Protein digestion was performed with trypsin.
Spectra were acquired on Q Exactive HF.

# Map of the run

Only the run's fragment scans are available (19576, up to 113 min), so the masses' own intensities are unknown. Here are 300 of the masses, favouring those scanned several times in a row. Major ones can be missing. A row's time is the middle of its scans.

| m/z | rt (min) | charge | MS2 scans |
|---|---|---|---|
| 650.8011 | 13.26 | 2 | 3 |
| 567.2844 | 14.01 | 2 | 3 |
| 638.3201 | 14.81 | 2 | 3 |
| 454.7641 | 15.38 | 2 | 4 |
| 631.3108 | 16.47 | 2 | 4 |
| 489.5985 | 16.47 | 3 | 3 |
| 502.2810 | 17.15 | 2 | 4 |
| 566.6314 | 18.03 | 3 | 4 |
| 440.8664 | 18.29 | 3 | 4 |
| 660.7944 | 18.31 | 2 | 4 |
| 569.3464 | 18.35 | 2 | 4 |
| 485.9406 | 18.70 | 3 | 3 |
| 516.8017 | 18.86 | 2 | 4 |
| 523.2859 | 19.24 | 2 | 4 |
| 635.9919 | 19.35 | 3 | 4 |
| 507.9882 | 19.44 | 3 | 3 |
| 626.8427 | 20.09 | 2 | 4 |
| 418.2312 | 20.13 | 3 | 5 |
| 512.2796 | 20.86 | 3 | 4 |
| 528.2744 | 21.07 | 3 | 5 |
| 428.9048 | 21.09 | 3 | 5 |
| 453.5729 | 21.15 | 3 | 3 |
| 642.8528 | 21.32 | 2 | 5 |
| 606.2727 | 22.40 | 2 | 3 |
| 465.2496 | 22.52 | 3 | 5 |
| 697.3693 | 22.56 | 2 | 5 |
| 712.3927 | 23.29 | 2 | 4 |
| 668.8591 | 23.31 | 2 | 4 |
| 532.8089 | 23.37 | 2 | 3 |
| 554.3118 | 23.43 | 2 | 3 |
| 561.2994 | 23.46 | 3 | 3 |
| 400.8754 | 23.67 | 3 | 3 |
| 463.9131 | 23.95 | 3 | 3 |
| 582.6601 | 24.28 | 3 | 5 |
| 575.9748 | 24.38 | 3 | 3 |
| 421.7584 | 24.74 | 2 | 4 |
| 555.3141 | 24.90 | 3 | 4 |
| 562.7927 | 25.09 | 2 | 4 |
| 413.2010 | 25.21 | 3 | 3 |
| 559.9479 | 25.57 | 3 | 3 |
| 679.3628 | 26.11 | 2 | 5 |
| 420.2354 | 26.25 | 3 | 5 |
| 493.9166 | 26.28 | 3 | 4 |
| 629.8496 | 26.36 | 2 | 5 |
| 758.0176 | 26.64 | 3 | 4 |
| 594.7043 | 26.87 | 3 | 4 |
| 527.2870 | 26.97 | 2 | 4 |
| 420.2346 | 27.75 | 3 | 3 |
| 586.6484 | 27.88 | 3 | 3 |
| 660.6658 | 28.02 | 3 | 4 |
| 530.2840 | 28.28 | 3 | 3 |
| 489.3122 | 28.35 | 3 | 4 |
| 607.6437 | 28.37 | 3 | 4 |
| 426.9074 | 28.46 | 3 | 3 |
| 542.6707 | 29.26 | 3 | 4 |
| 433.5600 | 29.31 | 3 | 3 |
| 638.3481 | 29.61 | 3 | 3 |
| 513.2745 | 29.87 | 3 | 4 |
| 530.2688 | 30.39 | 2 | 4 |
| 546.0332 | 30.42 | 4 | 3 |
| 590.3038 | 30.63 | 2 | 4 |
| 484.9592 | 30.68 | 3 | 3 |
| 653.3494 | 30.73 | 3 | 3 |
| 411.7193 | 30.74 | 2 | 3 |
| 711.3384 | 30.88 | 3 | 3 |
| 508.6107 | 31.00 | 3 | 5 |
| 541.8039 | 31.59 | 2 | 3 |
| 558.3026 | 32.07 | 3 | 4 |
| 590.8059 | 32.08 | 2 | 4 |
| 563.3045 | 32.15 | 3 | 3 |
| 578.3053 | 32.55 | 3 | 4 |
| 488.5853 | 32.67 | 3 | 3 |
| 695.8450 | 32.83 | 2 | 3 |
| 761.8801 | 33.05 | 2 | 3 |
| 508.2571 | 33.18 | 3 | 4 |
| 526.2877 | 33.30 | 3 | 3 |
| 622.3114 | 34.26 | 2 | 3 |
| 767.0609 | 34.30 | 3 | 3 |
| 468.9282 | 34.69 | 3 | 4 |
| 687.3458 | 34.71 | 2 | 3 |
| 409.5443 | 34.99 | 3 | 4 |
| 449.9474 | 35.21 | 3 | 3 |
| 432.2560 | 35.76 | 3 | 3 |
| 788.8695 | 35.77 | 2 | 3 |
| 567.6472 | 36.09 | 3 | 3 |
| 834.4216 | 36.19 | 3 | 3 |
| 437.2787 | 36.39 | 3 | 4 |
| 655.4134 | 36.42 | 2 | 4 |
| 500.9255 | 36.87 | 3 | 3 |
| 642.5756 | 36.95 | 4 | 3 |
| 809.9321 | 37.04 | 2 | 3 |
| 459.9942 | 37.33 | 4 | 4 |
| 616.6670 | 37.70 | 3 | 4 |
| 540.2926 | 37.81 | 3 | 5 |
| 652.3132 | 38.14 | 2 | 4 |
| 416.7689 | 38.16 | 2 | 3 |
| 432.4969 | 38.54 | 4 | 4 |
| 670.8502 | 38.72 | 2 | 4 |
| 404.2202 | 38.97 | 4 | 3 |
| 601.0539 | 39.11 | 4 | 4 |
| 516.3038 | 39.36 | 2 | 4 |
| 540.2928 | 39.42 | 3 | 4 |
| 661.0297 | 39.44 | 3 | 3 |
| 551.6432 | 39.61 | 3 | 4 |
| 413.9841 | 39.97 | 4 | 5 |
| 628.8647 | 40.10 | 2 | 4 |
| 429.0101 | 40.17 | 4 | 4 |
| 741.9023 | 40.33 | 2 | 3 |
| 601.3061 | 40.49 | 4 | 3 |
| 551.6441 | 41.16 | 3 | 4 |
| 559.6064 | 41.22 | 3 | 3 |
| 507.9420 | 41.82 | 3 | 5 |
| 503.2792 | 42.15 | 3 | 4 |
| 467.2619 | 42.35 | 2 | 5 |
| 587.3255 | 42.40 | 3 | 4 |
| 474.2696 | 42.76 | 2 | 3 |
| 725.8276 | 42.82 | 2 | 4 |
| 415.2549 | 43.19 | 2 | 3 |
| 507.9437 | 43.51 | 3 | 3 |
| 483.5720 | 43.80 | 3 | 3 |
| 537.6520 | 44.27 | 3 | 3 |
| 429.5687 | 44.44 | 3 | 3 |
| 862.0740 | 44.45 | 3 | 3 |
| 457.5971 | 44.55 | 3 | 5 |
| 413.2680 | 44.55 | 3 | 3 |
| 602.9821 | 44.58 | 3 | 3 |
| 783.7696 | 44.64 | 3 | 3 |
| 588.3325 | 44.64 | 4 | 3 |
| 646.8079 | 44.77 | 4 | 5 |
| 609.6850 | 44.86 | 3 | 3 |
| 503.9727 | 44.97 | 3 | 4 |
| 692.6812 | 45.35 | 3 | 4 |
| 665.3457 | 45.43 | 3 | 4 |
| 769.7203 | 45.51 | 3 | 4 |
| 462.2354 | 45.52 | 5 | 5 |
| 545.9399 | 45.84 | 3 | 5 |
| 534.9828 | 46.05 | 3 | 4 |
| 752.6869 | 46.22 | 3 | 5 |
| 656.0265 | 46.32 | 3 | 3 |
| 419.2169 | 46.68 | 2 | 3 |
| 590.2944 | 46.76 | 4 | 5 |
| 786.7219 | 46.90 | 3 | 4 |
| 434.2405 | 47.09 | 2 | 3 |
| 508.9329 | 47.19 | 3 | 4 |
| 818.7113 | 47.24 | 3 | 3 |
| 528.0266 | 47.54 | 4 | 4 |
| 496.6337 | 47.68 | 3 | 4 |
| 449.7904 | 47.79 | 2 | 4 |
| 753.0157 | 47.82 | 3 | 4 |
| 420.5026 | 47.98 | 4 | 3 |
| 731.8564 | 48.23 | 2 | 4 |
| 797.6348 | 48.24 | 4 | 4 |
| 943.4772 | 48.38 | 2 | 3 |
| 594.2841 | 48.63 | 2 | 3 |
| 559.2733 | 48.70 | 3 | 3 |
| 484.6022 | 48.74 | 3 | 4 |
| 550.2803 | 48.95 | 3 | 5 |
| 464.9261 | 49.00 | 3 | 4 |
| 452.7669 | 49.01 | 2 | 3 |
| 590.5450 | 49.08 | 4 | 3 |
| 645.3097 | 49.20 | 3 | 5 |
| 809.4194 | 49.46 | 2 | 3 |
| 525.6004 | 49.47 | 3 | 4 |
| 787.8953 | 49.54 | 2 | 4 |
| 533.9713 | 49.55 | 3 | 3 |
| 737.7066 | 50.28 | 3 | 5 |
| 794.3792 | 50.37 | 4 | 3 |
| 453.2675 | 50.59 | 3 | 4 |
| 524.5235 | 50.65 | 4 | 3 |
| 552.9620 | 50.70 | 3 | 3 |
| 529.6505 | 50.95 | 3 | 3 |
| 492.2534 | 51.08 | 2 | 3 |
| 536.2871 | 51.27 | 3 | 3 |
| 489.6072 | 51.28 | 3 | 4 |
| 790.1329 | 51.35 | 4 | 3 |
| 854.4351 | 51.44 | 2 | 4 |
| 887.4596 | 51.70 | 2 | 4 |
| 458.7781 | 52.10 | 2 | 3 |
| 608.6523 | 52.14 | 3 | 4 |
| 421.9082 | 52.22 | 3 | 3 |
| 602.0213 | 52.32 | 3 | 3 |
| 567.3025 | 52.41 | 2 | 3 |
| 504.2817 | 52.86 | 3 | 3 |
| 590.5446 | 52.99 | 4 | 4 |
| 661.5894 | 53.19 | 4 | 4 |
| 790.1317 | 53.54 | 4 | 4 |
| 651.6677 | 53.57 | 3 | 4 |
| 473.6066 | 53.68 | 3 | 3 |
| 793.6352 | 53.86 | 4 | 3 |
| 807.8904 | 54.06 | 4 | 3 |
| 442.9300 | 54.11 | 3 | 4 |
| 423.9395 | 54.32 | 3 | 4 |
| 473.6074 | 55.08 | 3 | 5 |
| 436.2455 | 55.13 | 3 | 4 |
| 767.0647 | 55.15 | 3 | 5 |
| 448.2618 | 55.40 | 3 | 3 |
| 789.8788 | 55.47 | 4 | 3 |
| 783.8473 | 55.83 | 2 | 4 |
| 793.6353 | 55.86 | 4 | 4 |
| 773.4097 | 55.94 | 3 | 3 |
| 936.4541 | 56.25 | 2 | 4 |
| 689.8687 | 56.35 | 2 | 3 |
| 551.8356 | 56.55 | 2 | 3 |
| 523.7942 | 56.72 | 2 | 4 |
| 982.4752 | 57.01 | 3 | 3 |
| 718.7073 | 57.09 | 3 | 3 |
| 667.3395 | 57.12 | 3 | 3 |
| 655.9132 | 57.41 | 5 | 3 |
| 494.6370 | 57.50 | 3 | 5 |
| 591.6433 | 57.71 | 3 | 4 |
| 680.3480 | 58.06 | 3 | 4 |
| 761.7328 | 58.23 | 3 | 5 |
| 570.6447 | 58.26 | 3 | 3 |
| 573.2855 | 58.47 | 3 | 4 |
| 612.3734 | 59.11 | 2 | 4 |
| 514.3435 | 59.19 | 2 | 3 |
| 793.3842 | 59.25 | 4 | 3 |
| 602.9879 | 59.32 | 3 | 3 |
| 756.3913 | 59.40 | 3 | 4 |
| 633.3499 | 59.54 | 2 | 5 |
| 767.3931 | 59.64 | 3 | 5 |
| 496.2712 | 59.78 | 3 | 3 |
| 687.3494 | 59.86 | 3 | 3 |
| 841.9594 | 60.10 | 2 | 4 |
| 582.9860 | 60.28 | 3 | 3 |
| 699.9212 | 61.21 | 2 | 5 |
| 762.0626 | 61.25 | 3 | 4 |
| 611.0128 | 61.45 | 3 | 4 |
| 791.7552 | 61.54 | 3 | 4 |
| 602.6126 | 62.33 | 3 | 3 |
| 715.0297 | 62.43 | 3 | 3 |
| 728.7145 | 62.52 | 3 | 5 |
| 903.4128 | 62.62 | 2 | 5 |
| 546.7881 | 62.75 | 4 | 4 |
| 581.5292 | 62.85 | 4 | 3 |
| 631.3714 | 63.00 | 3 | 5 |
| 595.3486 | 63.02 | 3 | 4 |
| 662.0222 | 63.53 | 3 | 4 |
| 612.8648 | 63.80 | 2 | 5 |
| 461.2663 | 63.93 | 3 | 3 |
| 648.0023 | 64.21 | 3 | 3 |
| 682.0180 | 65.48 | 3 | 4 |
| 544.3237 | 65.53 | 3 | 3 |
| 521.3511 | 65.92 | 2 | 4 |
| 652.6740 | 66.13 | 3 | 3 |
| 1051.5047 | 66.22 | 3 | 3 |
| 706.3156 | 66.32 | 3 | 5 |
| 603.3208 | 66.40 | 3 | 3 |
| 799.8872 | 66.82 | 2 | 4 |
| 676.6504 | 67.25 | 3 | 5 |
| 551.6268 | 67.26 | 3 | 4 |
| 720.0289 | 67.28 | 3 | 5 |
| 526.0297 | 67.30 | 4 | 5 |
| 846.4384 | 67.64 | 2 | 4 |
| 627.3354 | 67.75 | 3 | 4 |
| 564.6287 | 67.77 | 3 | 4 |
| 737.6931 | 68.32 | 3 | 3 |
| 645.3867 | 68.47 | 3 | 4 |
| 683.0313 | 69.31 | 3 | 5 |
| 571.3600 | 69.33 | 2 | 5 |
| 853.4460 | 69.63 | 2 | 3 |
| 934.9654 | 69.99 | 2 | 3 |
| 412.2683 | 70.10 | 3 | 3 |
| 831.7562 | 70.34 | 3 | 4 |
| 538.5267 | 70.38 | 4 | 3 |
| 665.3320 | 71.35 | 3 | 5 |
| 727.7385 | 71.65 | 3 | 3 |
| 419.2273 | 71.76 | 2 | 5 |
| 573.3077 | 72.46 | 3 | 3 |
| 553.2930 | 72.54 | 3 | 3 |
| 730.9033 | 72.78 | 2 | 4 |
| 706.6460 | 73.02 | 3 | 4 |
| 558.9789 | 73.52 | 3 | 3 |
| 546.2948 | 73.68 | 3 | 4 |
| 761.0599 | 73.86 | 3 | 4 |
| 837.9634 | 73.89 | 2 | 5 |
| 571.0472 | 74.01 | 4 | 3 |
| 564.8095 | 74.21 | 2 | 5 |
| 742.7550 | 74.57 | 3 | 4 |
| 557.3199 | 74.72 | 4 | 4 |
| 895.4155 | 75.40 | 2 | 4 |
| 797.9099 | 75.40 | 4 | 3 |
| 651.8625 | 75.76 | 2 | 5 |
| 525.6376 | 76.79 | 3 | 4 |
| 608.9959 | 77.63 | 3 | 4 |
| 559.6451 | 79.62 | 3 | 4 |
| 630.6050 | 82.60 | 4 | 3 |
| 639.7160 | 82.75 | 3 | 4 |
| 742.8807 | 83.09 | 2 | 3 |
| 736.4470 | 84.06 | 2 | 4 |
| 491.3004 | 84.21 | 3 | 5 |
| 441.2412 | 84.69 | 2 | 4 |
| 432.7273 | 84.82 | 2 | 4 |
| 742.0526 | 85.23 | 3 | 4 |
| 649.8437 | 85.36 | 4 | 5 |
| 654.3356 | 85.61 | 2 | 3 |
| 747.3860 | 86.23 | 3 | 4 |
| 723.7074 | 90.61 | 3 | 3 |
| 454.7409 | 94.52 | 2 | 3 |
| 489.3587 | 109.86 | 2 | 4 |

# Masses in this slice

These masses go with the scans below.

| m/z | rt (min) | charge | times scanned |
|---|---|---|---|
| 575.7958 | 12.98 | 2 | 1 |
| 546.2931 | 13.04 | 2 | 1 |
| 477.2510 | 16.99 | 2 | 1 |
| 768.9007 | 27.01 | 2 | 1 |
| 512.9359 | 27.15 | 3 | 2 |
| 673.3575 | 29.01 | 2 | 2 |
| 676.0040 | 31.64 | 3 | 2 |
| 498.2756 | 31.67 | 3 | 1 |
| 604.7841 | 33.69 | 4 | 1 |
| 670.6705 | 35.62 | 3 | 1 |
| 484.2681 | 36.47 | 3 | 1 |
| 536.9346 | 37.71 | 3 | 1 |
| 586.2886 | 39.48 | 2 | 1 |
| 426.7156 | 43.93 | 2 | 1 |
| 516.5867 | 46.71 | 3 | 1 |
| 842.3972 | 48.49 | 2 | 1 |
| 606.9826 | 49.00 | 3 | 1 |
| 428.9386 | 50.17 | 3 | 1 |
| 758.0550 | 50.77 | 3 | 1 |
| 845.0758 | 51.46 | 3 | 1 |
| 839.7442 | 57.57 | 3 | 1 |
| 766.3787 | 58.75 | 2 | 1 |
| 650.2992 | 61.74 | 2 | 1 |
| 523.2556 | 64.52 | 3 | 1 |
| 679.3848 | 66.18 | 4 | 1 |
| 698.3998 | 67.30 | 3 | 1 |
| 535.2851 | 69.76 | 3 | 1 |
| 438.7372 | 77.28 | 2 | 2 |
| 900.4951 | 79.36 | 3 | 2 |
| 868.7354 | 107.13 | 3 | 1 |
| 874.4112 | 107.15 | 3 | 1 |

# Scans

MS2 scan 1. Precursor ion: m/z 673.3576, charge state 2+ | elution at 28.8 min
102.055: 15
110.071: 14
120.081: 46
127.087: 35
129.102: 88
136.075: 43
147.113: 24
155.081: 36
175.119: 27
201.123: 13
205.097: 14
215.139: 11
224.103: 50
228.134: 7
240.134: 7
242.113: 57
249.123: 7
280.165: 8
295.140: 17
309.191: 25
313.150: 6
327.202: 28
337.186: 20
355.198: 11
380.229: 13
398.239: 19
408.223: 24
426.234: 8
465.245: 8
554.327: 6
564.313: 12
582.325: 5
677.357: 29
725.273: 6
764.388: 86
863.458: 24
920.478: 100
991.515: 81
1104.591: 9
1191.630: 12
Peptide: GPSLAGVSGSASSIR, 0.99
What each peak is: [(127.09, "a_2"), (155.08, "b_2"), (175.12, "y_1"), (201.12, "int SL"), (224.10, "b_3-H2O"), (228.13, "int AGV"), (242.11, "b_3"), (327.20, "a_4"), (337.19, "b_4-H2O"), (355.20, "b_4"), (398.24, "a_5"), (408.22, "b_5-H2O"), (426.23, "b_5"), (465.25, "b_6-H2O"), (554.33, "a_7"), (564.31, "b_7-H2O"), (582.33, "b_7"), (677.36, "y_7"), (764.39, "y_8"), (863.46, "y_9"), (920.48, "y_10"), (991.52, "y_11"), (1104.59, "y_12"), (1191.63, "y_13")]

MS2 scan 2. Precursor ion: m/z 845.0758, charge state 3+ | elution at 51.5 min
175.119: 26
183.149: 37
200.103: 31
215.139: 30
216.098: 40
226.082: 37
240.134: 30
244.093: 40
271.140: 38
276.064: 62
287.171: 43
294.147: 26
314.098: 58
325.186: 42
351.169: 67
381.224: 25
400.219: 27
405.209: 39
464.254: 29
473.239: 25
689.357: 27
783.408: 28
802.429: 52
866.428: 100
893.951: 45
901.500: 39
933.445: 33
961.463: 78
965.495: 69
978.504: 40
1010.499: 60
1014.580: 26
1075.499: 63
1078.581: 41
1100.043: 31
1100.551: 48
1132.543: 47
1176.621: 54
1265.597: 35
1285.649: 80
Peptide: AAQNESFGYTEEKLVSSDIIGM(ox)K, 0.90
What each peak is: [(271.14, "b_3"), (287.17, "y_3-CH4SO"), (294.15, "y_2"), (351.17, "y_3"), (464.25, "y_4"), (783.41, "y_14 2+"), (802.43, "y_8-CH4SO"), (866.43, "y_8"), (901.50, "y_9-CH4SO"), (965.50, "y_9"), (978.50, "y_18-CH4SO 2+"), (1010.50, "y_18 2+"), (1014.58, "y_10-CH4SO"), (1078.58, "y_10")]

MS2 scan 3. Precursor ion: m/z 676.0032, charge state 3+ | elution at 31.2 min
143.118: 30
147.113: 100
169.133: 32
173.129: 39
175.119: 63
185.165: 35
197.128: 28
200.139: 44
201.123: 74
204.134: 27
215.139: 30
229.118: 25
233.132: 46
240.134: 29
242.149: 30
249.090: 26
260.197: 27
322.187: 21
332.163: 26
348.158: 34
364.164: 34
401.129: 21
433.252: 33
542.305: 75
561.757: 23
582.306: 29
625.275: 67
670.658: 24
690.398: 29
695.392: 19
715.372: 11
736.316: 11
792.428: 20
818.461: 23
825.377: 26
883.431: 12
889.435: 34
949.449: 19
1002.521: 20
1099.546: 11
Peptide: M(ox)LAHLLKYDTAQGGFC(cam)GK, 0.90
What each peak is: [(147.11, "y_1"), (197.13, "b_2-CH4SO"), (204.13, "y_2"), (233.13, "a_2"), (322.19, "int LAH"), (332.16, "b_3"), (364.16, "y_3"), (582.31, "b_5"), (625.28, "y_6"), (695.39, "b_6"), (883.43, "y_16 2+")]

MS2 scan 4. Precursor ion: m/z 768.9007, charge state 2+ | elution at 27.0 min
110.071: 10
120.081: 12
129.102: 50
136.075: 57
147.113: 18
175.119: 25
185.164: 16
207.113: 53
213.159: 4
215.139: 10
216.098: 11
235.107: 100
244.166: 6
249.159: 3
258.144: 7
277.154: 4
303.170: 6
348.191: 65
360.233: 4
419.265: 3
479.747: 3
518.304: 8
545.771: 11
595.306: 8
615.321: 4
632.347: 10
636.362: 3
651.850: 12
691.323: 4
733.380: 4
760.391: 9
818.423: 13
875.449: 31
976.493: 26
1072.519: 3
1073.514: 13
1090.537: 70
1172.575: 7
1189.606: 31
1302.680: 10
Peptide: AYLVNTGWNGTGKR, 0.99
What each peak is: [(136.08, "immonium Y"), (175.12, "y_1"), (185.16, "int LV-CO"), (207.11, "a_2"), (213.16, "int LV"), (216.10, "int NT"), (235.11, "b_2"), (249.16, "int YL-CO"), (277.15, "int YL"), (348.19, "b_3"), (360.23, "y_3"), (479.75, "y_9-H2O 2+"), (518.30, "y_5"), (545.77, "y_10 2+"), (595.31, "y_11 2+"), (615.32, "y_6-NH3"), (632.35, "y_6"), (651.85, "y_12 2+"), (733.38, "y_13 2+"), (760.39, "parent-NH3 2+"), (818.42, "y_7"), (875.45, "y_8"), (976.49, "y_9"), (1072.52, "y_10-H2O"), (1073.51, "y_10-NH3"), (1090.54, "y_10"), (1172.58, "y_11-NH3"), (1189.61, "y_11"), (1302.68, "y_12")]

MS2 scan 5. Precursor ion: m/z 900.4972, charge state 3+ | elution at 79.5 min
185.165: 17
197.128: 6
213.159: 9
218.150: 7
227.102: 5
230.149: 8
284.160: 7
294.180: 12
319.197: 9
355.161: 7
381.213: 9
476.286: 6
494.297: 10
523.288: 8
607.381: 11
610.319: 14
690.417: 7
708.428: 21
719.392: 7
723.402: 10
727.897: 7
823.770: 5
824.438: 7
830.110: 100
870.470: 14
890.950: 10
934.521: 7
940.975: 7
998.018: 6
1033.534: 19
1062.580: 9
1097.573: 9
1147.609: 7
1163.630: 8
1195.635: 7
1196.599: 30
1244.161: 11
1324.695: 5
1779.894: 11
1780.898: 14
Peptide: VLPPVSILTPEQTKYYFLSGFTAK, 0.99
What each peak is: [(185.17, "a_2"), (213.16, "b_2"), (218.15, "y_2"), (284.16, "int PVS"), (294.18, "int PPV"), (319.20, "y_3"), (355.16, "int PEQ"), (381.21, "int PPVS"), (494.30, "int PPVSI"), (523.29, "y_5"), (607.38, "int PPVSIL"), (610.32, "y_6"), (723.40, "y_7"), (870.47, "y_8"), (940.98, "y_16 2+"), (1033.53, "y_9"), (1097.57, "y_19 2+"), (1195.64, "y_21 2+"), (1196.60, "y_10"), (1244.16, "y_22 2+"), (1324.70, "y_11"), (1779.89, "y_15"), (1780.90, "y_15 isotope")]

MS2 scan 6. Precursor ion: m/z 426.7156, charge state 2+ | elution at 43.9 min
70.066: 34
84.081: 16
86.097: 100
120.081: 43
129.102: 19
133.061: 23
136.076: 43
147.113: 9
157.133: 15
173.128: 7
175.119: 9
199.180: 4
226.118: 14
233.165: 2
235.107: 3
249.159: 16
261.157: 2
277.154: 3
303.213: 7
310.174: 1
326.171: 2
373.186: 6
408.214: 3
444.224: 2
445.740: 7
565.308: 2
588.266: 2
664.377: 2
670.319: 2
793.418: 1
Peptide: no reliable match

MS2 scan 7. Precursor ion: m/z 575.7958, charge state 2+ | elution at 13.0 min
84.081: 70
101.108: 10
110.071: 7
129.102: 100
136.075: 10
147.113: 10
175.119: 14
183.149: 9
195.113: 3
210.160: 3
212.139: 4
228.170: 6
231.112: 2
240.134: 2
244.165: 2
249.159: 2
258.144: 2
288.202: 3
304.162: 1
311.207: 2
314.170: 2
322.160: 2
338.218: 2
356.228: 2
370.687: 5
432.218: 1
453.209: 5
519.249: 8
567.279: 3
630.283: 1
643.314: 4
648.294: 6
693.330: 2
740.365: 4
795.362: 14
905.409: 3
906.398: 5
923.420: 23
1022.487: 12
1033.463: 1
Peptide: KVQFESQER, 0.99
What each peak is: [(84.08, "immonium K-NH3"), (101.11, "a_1"), (175.12, "y_1"), (210.16, "b_2-H2O"), (228.17, "b_2"), (304.16, "y_2"), (338.22, "b_3-H2O"), (356.23, "b_3"), (432.22, "y_3"), (453.21, "y_7-H2O 2+"), (519.25, "y_4"), (567.28, "parent-NH3 2+"), (630.28, "y_5-H2O"), (648.29, "y_5"), (795.36, "y_6"), (905.41, "y_7-H2O"), (906.40, "y_7-NH3"), (923.42, "y_7"), (1022.49, "y_8")]

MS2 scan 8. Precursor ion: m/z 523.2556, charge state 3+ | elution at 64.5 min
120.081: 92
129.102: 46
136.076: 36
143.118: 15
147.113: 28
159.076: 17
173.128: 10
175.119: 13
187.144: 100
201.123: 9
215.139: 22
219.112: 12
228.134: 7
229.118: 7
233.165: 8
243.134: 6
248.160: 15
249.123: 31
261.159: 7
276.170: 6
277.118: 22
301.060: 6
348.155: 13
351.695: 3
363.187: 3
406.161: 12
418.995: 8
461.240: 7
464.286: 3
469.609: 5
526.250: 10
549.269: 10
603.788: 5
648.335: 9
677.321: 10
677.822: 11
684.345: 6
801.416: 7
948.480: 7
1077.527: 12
Peptide: FAELLGEC(cam)VWDTK, 0.99
What each peak is: [(120.08, "immonium F"), (129.10, "y_1-H2O"), (147.11, "y_1"), (219.11, "b_2"), (248.16, "y_2"), (348.16, "b_3"), (363.19, "y_3"), (461.24, "b_4"), (549.27, "y_4"), (648.34, "y_5")]

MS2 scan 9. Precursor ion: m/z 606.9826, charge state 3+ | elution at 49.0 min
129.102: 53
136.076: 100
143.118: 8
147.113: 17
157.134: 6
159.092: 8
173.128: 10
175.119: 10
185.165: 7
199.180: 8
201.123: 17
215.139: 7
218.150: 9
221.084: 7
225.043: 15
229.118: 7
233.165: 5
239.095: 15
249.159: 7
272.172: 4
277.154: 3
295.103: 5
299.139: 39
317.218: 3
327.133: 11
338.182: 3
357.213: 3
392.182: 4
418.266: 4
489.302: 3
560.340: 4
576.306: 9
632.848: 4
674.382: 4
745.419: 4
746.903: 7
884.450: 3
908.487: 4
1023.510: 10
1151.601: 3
Peptide: YYIDIKDYANAATVAK, 0.99
What each peak is: [(129.10, "y_1-H2O"), (136.08, "immonium Y"), (147.11, "y_1"), (201.12, "y_2-NH3"), (218.15, "y_2"), (229.12, "int ID"), (249.16, "int YI-CO"), (277.15, "int YI"), (299.14, "a_2"), (317.22, "y_3"), (327.13, "b_2"), (357.21, "int DIK"), (392.18, "int YID"), (418.27, "y_4"), (489.30, "y_5"), (560.34, "y_6"), (576.31, "y_11 2+"), (632.85, "y_12 2+"), (674.38, "y_7"), (745.42, "y_8"), (746.90, "y_14 2+"), (908.49, "y_9"), (1023.51, "y_10"), (1151.60, "y_11")]

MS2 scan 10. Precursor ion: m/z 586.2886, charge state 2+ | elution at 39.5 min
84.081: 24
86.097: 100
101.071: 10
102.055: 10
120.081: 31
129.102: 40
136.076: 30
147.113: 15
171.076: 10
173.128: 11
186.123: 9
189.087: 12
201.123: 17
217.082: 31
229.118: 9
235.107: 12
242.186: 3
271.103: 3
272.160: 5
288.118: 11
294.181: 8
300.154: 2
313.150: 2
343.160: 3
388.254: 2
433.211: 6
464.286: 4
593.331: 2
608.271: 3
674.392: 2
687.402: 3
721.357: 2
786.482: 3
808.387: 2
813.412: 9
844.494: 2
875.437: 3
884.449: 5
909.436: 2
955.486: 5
Peptide: TDAAGYEGIFK, 0.99
What each peak is: [(84.08, "immonium K-NH3"), (86.10, "immonium L/I"), (102.06, "immonium E"), (120.08, "immonium F"), (129.10, "y_1-H2O"), (136.08, "immonium Y"), (147.11, "y_1"), (189.09, "a_2"), (217.08, "b_2"), (288.12, "b_3"), (294.18, "y_2"), (300.15, "int EGI"), (464.29, "y_4"), (593.33, "y_5"), (813.41, "y_7"), (884.45, "y_8"), (955.49, "y_9")]

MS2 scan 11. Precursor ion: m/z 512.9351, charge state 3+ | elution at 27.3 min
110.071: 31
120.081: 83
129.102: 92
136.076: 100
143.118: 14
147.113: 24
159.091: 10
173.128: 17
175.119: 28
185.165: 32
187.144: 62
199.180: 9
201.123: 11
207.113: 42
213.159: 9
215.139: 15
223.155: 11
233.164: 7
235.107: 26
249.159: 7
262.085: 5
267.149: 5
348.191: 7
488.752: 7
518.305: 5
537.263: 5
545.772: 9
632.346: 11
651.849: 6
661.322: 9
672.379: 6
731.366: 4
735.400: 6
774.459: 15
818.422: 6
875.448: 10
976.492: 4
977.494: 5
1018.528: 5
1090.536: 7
Same neutral mass as scan 4, in a different charge state and at about the same time. Shared peaks include that scan's y_5, y_6, y_7, y_8, y_9, y_10, y_10 2+ and y_12 2+.
Peptide: AYLVNTGWNGTGKR, 0.99
What each peak is: [(136.08, "immonium Y"), (159.09, "immonium W"), (175.12, "y_1"), (207.11, "a_2"), (235.11, "b_2"), (348.19, "b_3"), (488.75, "y_9 2+"), (518.31, "y_5"), (537.26, "y_10-NH3 2+"), (545.77, "y_10 2+"), (632.35, "y_6"), (651.85, "y_12 2+"), (818.42, "y_7"), (875.45, "y_8"), (976.49, "y_9"), (977.49, "y_9 isotope"), (1090.54, "y_10")]

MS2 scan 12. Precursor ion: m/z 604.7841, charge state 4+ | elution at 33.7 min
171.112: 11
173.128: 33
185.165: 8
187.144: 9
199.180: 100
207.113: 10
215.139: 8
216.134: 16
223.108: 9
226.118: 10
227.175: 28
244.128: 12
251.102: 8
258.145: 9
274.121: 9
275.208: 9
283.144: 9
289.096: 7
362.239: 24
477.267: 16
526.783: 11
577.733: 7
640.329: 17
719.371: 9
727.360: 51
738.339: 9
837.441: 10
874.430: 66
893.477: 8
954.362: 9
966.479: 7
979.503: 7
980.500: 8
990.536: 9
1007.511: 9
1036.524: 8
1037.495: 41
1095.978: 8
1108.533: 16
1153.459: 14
Peptide: IIGDNTDKYC(cam)QAYFSYDSKK, 0.90
What each peak is: [(171.11, "int IG"), (199.18, "a_2"), (216.13, "int SK"), (223.11, "int SY-CO"), (227.18, "b_2"), (244.13, "int DK"), (251.10, "int SY"), (275.21, "y_2"), (289.10, "int C(cam)Q"), (362.24, "y_3"), (477.27, "y_4"), (640.33, "y_5"), (727.36, "y_6"), (874.43, "y_7"), (1037.50, "y_8"), (1108.53, "y_9")]

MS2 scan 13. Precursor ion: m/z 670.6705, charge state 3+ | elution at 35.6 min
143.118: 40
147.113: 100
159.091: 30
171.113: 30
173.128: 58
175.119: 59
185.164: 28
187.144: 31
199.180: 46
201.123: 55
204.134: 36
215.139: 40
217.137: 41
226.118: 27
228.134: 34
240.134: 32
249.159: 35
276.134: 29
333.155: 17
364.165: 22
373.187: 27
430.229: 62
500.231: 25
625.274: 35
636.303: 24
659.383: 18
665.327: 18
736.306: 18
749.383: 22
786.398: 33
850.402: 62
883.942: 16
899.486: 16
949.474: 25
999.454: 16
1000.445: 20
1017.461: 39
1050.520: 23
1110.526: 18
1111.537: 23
Compared with scan 3, the neutral mass is about 16.00 Da lighter. Recurring here: that scan's y_1, y_2, y_3 and y_6.
Peptide: MLAHLLKYDTAQGGFC(cam)GK, 0.60 / none of these, 0.40
What each peak is: [(147.11, "y_1"), (204.13, "y_2"), (217.14, "a_2"), (364.17, "y_3"), (625.27, "y_6"), (736.31, "y_7-NH3")]

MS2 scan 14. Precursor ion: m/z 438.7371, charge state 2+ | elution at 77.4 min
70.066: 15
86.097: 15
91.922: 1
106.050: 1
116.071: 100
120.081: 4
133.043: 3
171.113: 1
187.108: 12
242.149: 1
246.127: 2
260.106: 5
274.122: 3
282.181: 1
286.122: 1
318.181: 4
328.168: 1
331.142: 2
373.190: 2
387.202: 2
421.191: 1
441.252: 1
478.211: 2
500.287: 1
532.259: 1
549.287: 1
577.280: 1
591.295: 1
Peptide: no reliable match

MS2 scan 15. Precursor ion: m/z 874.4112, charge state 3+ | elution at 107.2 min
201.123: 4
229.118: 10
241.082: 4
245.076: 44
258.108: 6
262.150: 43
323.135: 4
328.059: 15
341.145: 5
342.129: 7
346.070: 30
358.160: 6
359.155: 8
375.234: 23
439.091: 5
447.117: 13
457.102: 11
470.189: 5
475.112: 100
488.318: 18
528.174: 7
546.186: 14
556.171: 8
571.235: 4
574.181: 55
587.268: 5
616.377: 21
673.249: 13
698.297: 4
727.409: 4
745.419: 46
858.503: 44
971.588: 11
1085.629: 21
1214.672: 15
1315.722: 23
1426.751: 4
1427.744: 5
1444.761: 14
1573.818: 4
Peptide: C(cam)SDEVVEETQETENLLEQLISR, 0.99
What each peak is: [(201.12, "int IS"), (229.12, "int EV"), (245.08, "int DE"), (258.11, "int QE"), (262.15, "y_2"), (341.15, "int ETQ-H2O"), (358.16, "int VEE"), (359.16, "int ETQ"), (375.23, "y_3"), (488.32, "y_4"), (616.38, "y_5"), (727.41, "y_6-H2O"), (745.42, "y_6"), (858.50, "y_7"), (971.59, "y_8"), (1085.63, "y_9"), (1214.67, "y_10"), (1315.72, "y_11"), (1426.75, "y_12-H2O"), (1427.74, "y_12-NH3"), (1444.76, "y_12")]

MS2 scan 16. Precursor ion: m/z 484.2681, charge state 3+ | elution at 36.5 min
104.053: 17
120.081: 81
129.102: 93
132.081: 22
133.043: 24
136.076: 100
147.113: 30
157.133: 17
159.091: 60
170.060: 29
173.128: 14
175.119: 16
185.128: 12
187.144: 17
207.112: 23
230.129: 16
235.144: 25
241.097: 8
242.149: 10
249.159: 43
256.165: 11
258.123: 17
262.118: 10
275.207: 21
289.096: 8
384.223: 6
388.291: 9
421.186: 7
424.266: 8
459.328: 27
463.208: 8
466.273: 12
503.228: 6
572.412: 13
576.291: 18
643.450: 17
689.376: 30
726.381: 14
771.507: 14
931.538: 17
Peptide: WAYVC(cam)GAAIAIKK, 0.99
What each peak is: [(129.10, "y_1-H2O"), (133.04, "immonium C(cam)"), (136.08, "immonium Y"), (147.11, "y_1"), (159.09, "immonium W"), (230.13, "a_2"), (256.17, "int AAI"), (258.12, "b_2"), (275.21, "y_2"), (289.10, "int C(cam)GA"), (388.29, "y_3"), (421.19, "b_3"), (459.33, "y_4"), (466.27, "y_9 2+"), (572.41, "y_5"), (643.45, "y_6"), (771.51, "y_8"), (931.54, "y_9")]

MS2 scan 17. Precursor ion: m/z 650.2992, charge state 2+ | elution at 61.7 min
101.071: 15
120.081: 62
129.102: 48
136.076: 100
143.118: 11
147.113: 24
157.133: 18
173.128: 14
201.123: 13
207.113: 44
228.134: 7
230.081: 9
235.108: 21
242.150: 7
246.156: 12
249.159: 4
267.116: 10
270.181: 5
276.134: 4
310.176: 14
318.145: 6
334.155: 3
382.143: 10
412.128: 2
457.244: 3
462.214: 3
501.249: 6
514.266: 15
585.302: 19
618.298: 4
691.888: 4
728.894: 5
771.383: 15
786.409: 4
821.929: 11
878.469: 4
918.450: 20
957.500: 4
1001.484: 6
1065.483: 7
Peptide: AYM(ox)FWAGFYK, 0.99
What each peak is: [(120.08, "immonium F"), (129.10, "y_1-H2O"), (136.08, "immonium Y"), (147.11, "y_1"), (207.11, "a_2"), (235.11, "b_2"), (276.13, "int AGF"), (310.18, "y_2"), (318.15, "b_3-CH4SO"), (334.16, "int FW"), (382.14, "b_3"), (457.24, "y_3"), (462.21, "int FWAG"), (514.27, "y_4"), (585.30, "y_5"), (618.30, "parent-CH4SO 2+"), (771.38, "y_6"), (918.45, "y_7"), (1001.48, "y_8-CH4SO"), (1065.48, "y_8")]

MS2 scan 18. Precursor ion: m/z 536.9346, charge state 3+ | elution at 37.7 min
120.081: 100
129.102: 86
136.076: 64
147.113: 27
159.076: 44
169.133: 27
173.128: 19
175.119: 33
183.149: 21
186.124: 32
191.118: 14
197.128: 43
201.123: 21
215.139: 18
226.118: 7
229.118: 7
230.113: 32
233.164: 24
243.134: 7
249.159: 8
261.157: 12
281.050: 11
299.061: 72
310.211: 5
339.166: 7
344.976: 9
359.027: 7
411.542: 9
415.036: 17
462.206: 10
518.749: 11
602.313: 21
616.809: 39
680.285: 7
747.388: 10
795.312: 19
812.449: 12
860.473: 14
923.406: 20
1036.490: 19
Peptide: SAAFPVIKDC(cam)MVDR, 0.99
What each peak is: [(120.08, "immonium F"), (159.08, "b_2"), (175.12, "y_1"), (230.11, "b_3"), (310.21, "int PVI"), (462.21, "y_7 2+"), (518.75, "y_8 2+"), (616.81, "y_10 2+"), (680.29, "y_5"), (795.31, "y_6"), (923.41, "y_7"), (1036.49, "y_8")]

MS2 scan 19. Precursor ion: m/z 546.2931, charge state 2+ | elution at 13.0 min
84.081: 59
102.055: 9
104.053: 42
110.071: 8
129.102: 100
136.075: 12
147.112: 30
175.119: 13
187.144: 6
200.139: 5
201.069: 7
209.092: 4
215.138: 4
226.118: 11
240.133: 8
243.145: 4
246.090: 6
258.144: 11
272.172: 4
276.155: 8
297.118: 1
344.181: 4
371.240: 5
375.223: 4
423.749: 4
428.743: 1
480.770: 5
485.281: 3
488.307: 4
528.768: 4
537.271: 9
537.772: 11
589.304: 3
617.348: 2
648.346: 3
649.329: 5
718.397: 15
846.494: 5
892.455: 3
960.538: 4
Peptide: MNKTELVEK, 0.99
What each peak is: [(84.08, "immonium K-NH3"), (102.06, "immonium E"), (104.05, "immonium M"), (129.10, "y_1-H2O"), (147.11, "y_1"), (246.09, "b_2"), (258.14, "y_2-H2O"), (276.16, "y_2"), (344.18, "int TEL"), (375.22, "y_3"), (423.75, "y_7 2+"), (480.77, "y_8 2+"), (488.31, "y_4"), (537.77, "parent-NH3 2+"), (617.35, "y_5"), (718.40, "y_6"), (846.49, "y_7"), (960.54, "y_8")]

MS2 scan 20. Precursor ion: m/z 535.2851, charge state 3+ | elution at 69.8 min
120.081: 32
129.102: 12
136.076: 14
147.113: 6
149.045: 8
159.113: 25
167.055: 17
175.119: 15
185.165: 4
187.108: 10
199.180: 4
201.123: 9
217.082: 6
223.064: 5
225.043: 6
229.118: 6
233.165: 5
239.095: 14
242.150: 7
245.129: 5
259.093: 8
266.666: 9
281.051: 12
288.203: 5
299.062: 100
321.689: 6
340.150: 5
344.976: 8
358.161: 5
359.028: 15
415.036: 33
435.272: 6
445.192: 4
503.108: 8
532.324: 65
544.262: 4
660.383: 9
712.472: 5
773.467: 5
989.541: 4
Peptide: SVEEVASELQPFLR, 0.99
What each peak is: [(120.08, "immonium F"), (159.11, "a_2"), (175.12, "y_1"), (187.11, "b_2"), (266.67, "y_4 2+"), (288.20, "y_2"), (340.15, "int VEE-H2O"), (358.16, "int VEE"), (435.27, "y_3"), (445.19, "b_4"), (532.32, "y_4"), (544.26, "b_5"), (660.38, "y_5"), (773.47, "y_6"), (989.54, "y_8")]

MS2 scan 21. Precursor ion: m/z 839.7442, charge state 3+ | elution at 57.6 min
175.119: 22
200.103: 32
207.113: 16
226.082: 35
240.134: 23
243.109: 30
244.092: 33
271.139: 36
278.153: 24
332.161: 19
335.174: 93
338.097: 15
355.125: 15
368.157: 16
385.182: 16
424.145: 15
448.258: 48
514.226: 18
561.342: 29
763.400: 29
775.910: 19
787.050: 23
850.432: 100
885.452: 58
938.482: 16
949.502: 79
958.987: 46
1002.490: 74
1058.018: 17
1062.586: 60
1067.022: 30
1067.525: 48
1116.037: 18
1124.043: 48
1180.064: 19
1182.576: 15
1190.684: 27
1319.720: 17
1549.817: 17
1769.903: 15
Compared with scan 2, this peptide measures about 15.99 Da lighter. Shared peaks include scan 2's b_3. Moved by the same mass: scan 2's y_2 to 278.15, y_3 to 335.17, y_4 to 448.26, y_8 to 850.43, y_9 to 949.50.
Peptide: AAQNESFGYTEEKLVSSDIIGMK, 0.99
What each peak is: [(200.10, "int AQ"), (226.08, "int NE-H2O"), (243.11, "int QN"), (244.09, "int NE"), (271.14, "b_3"), (278.15, "y_2"), (335.17, "y_3"), (368.16, "b_4-NH3"), (385.18, "b_4"), (448.26, "y_4"), (514.23, "b_5"), (561.34, "y_5"), (763.40, "y_7"), (850.43, "y_8"), (885.45, "y_16 2+"), (949.50, "y_9"), (958.99, "y_17 2+"), (1058.02, "y_19-H2O 2+"), (1062.59, "y_10"), (1067.02, "y_19 2+"), (1067.53, "y_19 2+ isotope"), (1124.04, "y_20 2+"), (1190.68, "y_11"), (1319.72, "y_12"), (1549.82, "y_14"), (1769.90, "y_16")]

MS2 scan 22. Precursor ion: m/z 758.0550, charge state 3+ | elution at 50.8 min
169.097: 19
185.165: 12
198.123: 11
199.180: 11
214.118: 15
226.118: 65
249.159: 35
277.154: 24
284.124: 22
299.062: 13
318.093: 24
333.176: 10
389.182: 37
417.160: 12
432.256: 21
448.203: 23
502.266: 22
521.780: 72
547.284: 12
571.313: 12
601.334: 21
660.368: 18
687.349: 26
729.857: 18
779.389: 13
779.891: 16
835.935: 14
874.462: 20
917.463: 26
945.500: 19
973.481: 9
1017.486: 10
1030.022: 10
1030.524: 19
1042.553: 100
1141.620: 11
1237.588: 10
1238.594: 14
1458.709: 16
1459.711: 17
Peptide: unknown

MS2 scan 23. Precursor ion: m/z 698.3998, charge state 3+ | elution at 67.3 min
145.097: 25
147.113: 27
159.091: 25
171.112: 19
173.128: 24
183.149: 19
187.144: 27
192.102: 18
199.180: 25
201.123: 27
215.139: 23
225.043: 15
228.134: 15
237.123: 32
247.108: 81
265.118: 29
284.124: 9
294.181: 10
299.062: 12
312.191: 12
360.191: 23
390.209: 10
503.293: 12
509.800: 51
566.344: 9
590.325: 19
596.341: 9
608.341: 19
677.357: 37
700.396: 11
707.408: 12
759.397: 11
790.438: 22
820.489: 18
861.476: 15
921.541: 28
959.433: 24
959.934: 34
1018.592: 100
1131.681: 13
Peptide: IPLKELSSYSIALSSLTGGR picked at isotope +1, 0.70 / IPLKELSSYSIALSSITGGR picked at isotope +1, 0.20
Mass alone cannot separate the I and L versions.
What each peak is, assuming the first: [(183.15, "a_2"), (390.21, "y_4"), (503.29, "y_5"), (590.33, "y_6"), (677.36, "y_7"), (790.44, "y_8"), (861.48, "y_9")]

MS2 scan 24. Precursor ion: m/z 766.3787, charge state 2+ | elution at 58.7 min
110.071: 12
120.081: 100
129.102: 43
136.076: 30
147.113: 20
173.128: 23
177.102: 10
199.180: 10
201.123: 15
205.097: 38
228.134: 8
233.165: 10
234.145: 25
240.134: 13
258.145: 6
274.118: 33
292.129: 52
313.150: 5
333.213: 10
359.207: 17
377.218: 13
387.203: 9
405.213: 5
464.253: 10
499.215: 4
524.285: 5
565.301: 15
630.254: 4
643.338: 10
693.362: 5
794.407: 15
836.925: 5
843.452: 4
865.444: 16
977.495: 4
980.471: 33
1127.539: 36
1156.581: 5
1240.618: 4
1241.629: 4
Peptide: FGSLFDATQTMVSK, 0.99
What each peak is: [(120.08, "immonium F"), (129.10, "y_1-H2O"), (147.11, "y_1"), (173.13, "int SL-CO"), (177.10, "a_2"), (201.12, "int SL"), (205.10, "b_2"), (234.15, "y_2"), (240.13, "int GSL-H2O"), (258.15, "int GSL"), (274.12, "b_3-H2O"), (292.13, "b_3"), (333.21, "y_3"), (377.22, "a_4"), (387.20, "b_4-H2O"), (405.21, "b_4"), (464.25, "y_4"), (565.30, "y_5"), (693.36, "y_6"), (794.41, "y_7"), (865.44, "y_8"), (980.47, "y_9"), (1127.54, "y_10"), (1240.62, "y_11"), (1241.63, "y_11 isotope")]

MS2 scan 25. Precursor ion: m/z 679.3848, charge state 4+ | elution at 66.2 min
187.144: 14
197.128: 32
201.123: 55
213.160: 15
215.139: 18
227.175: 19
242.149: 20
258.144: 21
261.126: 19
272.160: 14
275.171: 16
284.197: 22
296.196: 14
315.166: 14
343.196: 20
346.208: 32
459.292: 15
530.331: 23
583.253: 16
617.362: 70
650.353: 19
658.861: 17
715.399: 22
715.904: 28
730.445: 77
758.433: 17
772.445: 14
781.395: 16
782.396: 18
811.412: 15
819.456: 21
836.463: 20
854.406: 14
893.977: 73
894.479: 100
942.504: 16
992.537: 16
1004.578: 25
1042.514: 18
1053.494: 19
Peptide: VKEWVNLNHPVLLEDPVLSAIAQK picked at isotope +2, 0.90
What each peak is: [(197.13, "int PV"), (201.12, "int LS"), (213.16, "int VL"), (227.18, "int LL"), (258.14, "y_2-NH3"), (272.16, "int LSA"), (275.17, "y_2"), (343.20, "int SAIA"), (346.21, "y_3"), (459.29, "y_4"), (530.33, "y_5"), (617.36, "y_6"), (658.86, "b_11 2+"), (715.40, "b_12 2+"), (715.90, "b_12 2+ isotope"), (730.45, "y_7"), (836.46, "b_14 2+"), (893.98, "b_15 2+"), (894.48, "b_15 2+ isotope"), (942.50, "b_16 2+")]

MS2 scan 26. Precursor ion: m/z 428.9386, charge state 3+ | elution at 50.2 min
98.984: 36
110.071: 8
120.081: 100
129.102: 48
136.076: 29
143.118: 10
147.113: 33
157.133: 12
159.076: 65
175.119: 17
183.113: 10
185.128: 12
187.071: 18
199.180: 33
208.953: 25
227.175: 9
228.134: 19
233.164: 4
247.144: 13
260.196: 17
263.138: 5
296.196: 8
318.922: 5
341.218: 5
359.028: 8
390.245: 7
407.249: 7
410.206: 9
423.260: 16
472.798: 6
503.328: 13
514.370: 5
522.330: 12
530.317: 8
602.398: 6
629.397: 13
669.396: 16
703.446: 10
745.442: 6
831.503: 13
Peptide: unidentified

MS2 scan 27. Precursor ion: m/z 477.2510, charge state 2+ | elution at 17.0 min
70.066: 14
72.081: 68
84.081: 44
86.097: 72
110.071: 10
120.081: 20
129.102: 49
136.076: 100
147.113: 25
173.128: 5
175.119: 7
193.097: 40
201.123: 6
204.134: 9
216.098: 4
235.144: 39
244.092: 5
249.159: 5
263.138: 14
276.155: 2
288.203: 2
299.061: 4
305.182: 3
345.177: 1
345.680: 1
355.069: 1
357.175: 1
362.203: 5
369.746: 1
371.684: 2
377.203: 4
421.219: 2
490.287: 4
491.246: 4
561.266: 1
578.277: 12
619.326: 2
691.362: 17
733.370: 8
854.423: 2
Peptide: VYLSEGTGK, 0.90
What each peak is: [(72.08, "immonium V"), (84.08, "immonium K-NH3"), (86.10, "immonium L/I"), (129.10, "y_1-H2O"), (136.08, "immonium Y"), (147.11, "y_1"), (173.13, "int LS-CO"), (201.12, "int LS"), (204.13, "y_2"), (216.10, "int GTG"), (235.14, "a_2"), (263.14, "b_2"), (305.18, "y_3"), (345.18, "y_4-NH3"), (362.20, "y_4"), (491.25, "y_5"), (578.28, "y_6"), (691.36, "y_7"), (854.42, "y_8")]

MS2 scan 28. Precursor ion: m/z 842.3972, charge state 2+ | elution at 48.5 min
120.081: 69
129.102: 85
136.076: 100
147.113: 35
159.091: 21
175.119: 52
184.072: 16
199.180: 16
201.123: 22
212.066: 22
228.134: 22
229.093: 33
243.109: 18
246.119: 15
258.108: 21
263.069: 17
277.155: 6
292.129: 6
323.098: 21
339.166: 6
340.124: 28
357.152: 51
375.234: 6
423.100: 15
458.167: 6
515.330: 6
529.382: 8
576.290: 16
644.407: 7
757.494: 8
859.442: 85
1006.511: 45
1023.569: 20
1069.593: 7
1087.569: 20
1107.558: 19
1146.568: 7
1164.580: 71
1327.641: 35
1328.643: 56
Peptide: NNQYGTFPSVSAGWR, 0.99
What each peak is: [(120.08, "immonium F"), (136.08, "immonium Y"), (159.09, "immonium W"), (175.12, "y_1"), (212.07, "b_2-NH3"), (229.09, "b_2"), (243.11, "int NQ"), (292.13, "int QY"), (340.12, "b_3-NH3"), (357.15, "b_3"), (576.29, "y_5"), (859.44, "y_8"), (1006.51, "y_9"), (1107.56, "y_10"), (1146.57, "y_11-H2O"), (1164.58, "y_11"), (1327.64, "y_12"), (1328.64, "y_12 isotope")]

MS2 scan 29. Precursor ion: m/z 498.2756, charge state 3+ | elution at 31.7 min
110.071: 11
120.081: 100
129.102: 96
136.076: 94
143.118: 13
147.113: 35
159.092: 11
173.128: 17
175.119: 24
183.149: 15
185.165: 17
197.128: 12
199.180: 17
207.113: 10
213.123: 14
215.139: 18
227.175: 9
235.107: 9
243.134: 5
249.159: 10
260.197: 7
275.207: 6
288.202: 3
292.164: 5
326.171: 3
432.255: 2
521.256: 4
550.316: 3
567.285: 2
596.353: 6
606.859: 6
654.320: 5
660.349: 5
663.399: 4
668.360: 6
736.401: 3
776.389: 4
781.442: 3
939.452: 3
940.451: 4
Peptide: no peptide assigned

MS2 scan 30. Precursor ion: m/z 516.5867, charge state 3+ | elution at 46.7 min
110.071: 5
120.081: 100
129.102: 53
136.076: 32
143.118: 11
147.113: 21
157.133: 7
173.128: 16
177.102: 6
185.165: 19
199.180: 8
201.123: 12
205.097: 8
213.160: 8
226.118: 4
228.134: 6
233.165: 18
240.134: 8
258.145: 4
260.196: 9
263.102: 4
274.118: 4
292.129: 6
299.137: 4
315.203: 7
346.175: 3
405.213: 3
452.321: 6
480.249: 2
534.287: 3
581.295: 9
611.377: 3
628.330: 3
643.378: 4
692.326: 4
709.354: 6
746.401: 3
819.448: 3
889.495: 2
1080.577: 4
Relative to scan 24, this peptide measures about 16.00 Da heavier. Shared peaks include that scan's b_2, b_3, b_4 and y_1. Shifted by that mass: that scan's y_4 to 480.25, y_5 to 581.30, y_6 to 709.35.
Peptide: FGSLFDATQTM(ox)VSK, 0.99
What each peak is: [(120.08, "immonium F"), (129.10, "y_1-H2O"), (147.11, "y_1"), (173.13, "int SL-CO"), (177.10, "a_2"), (201.12, "int SL"), (205.10, "b_2"), (240.13, "int GSL-H2O"), (258.15, "int GSL"), (263.10, "int FD"), (274.12, "b_3-H2O"), (292.13, "b_3"), (315.20, "y_3-H2O"), (346.18, "y_6-H2O 2+"), (405.21, "b_4"), (480.25, "y_4"), (581.30, "y_5"), (692.33, "y_6-NH3"), (709.35, "y_6"), (746.40, "y_7-CH4SO")]

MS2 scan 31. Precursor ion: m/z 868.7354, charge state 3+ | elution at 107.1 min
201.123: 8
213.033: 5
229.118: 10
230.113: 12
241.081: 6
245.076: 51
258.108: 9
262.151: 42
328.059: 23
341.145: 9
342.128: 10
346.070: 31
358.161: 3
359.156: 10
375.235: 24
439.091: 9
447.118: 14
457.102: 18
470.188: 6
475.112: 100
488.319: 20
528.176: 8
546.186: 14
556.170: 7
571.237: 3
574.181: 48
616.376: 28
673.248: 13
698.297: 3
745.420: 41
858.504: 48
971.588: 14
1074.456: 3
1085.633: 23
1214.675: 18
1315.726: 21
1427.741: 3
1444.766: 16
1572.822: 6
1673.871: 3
Against scan 15, the neutral mass is about 17.03 Da lighter. The peaks in common include scan 15's y_5, y_6, y_7, y_8, y_9, y_10, y_11 and y_12.
Peptide: C(pyrocam)SDEVVEETQETENLLEQLISR, 0.75 / none of these, 0.25
What each peak is: [(201.12, "int IS"), (213.03, "b_2-H2O"), (229.12, "int EV"), (230.11, "int TQ"), (245.08, "int DE"), (258.11, "int QE"), (262.15, "y_2"), (328.06, "b_3-H2O"), (341.15, "int ETQ-H2O"), (346.07, "b_3"), (358.16, "int VEE"), (359.16, "int ETQ"), (375.24, "y_3"), (447.12, "a_4"), (457.10, "b_4-H2O"), (475.11, "b_4"), (488.32, "y_4"), (546.19, "a_5"), (556.17, "b_5-H2O"), (574.18, "b_5"), (616.38, "y_5"), (673.25, "b_6"), (745.42, "y_6"), (858.50, "y_7"), (971.59, "y_8"), (1085.63, "y_9"), (1214.68, "y_10"), (1315.73, "y_11"), (1427.74, "y_12-NH3"), (1444.77, "y_12"), (1572.82, "y_13"), (1673.87, "y_14")]

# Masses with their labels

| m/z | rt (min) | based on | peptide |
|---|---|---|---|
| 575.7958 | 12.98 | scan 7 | KVQFESQER |
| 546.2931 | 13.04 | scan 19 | MNKTELVEK |
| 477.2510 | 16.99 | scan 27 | VYLSEGTGK |
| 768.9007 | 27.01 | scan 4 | AYLVNTGWNGTGKR |
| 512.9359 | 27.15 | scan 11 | AYLVNTGWNGTGKR |
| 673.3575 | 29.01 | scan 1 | GPSLAGVSGSASSIR |
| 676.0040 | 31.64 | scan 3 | M(ox)LAHLLKYDTAQGGFC(cam)GK |
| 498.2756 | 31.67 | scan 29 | unknown |
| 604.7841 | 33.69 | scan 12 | IIGDNTDKYC(cam)QAYFSYDSKK |
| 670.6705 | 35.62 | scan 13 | MLAHLLKYDTAQGGFC(cam)GK (uncertain) |
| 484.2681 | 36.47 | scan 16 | WAYVC(cam)GAAIAIKK |
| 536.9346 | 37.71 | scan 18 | SAAFPVIKDC(cam)MVDR |
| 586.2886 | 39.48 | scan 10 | TDAAGYEGIFK |
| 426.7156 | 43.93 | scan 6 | unknown |
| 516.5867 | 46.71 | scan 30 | FGSLFDATQTM(ox)VSK |
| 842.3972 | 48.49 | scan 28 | NNQYGTFPSVSAGWR |
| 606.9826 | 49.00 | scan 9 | YYIDIKDYANAATVAK |
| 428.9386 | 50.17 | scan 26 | unknown |
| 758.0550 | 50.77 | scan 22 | unknown |
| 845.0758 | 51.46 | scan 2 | AAQNESFGYTEEKLVSSDIIGM(ox)K |
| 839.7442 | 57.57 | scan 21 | AAQNESFGYTEEKLVSSDIIGMK |
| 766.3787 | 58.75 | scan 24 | FGSLFDATQTMVSK |
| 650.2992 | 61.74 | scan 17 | AYM(ox)FWAGFYK |
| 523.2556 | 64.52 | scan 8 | FAELLGEC(cam)VWDTK |
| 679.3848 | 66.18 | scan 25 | VKEWVNLNHPVLLEDPVLSAIAQK picked at isotope +2 |
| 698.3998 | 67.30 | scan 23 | IPLKELSSYSIALSSLTGGR picked at isotope +1 (I or L uncertain) |
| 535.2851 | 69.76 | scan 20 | SVEEVASELQPFLR |
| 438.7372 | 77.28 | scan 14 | unknown |
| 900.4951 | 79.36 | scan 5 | VLPPVSILTPEQTKYYFLSGFTAK |
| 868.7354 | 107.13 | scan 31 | C(pyrocam)SDEVVEETQETENLLEQLISR (uncertain) |
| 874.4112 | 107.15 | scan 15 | C(cam)SDEVVEETQETENLLEQLISR |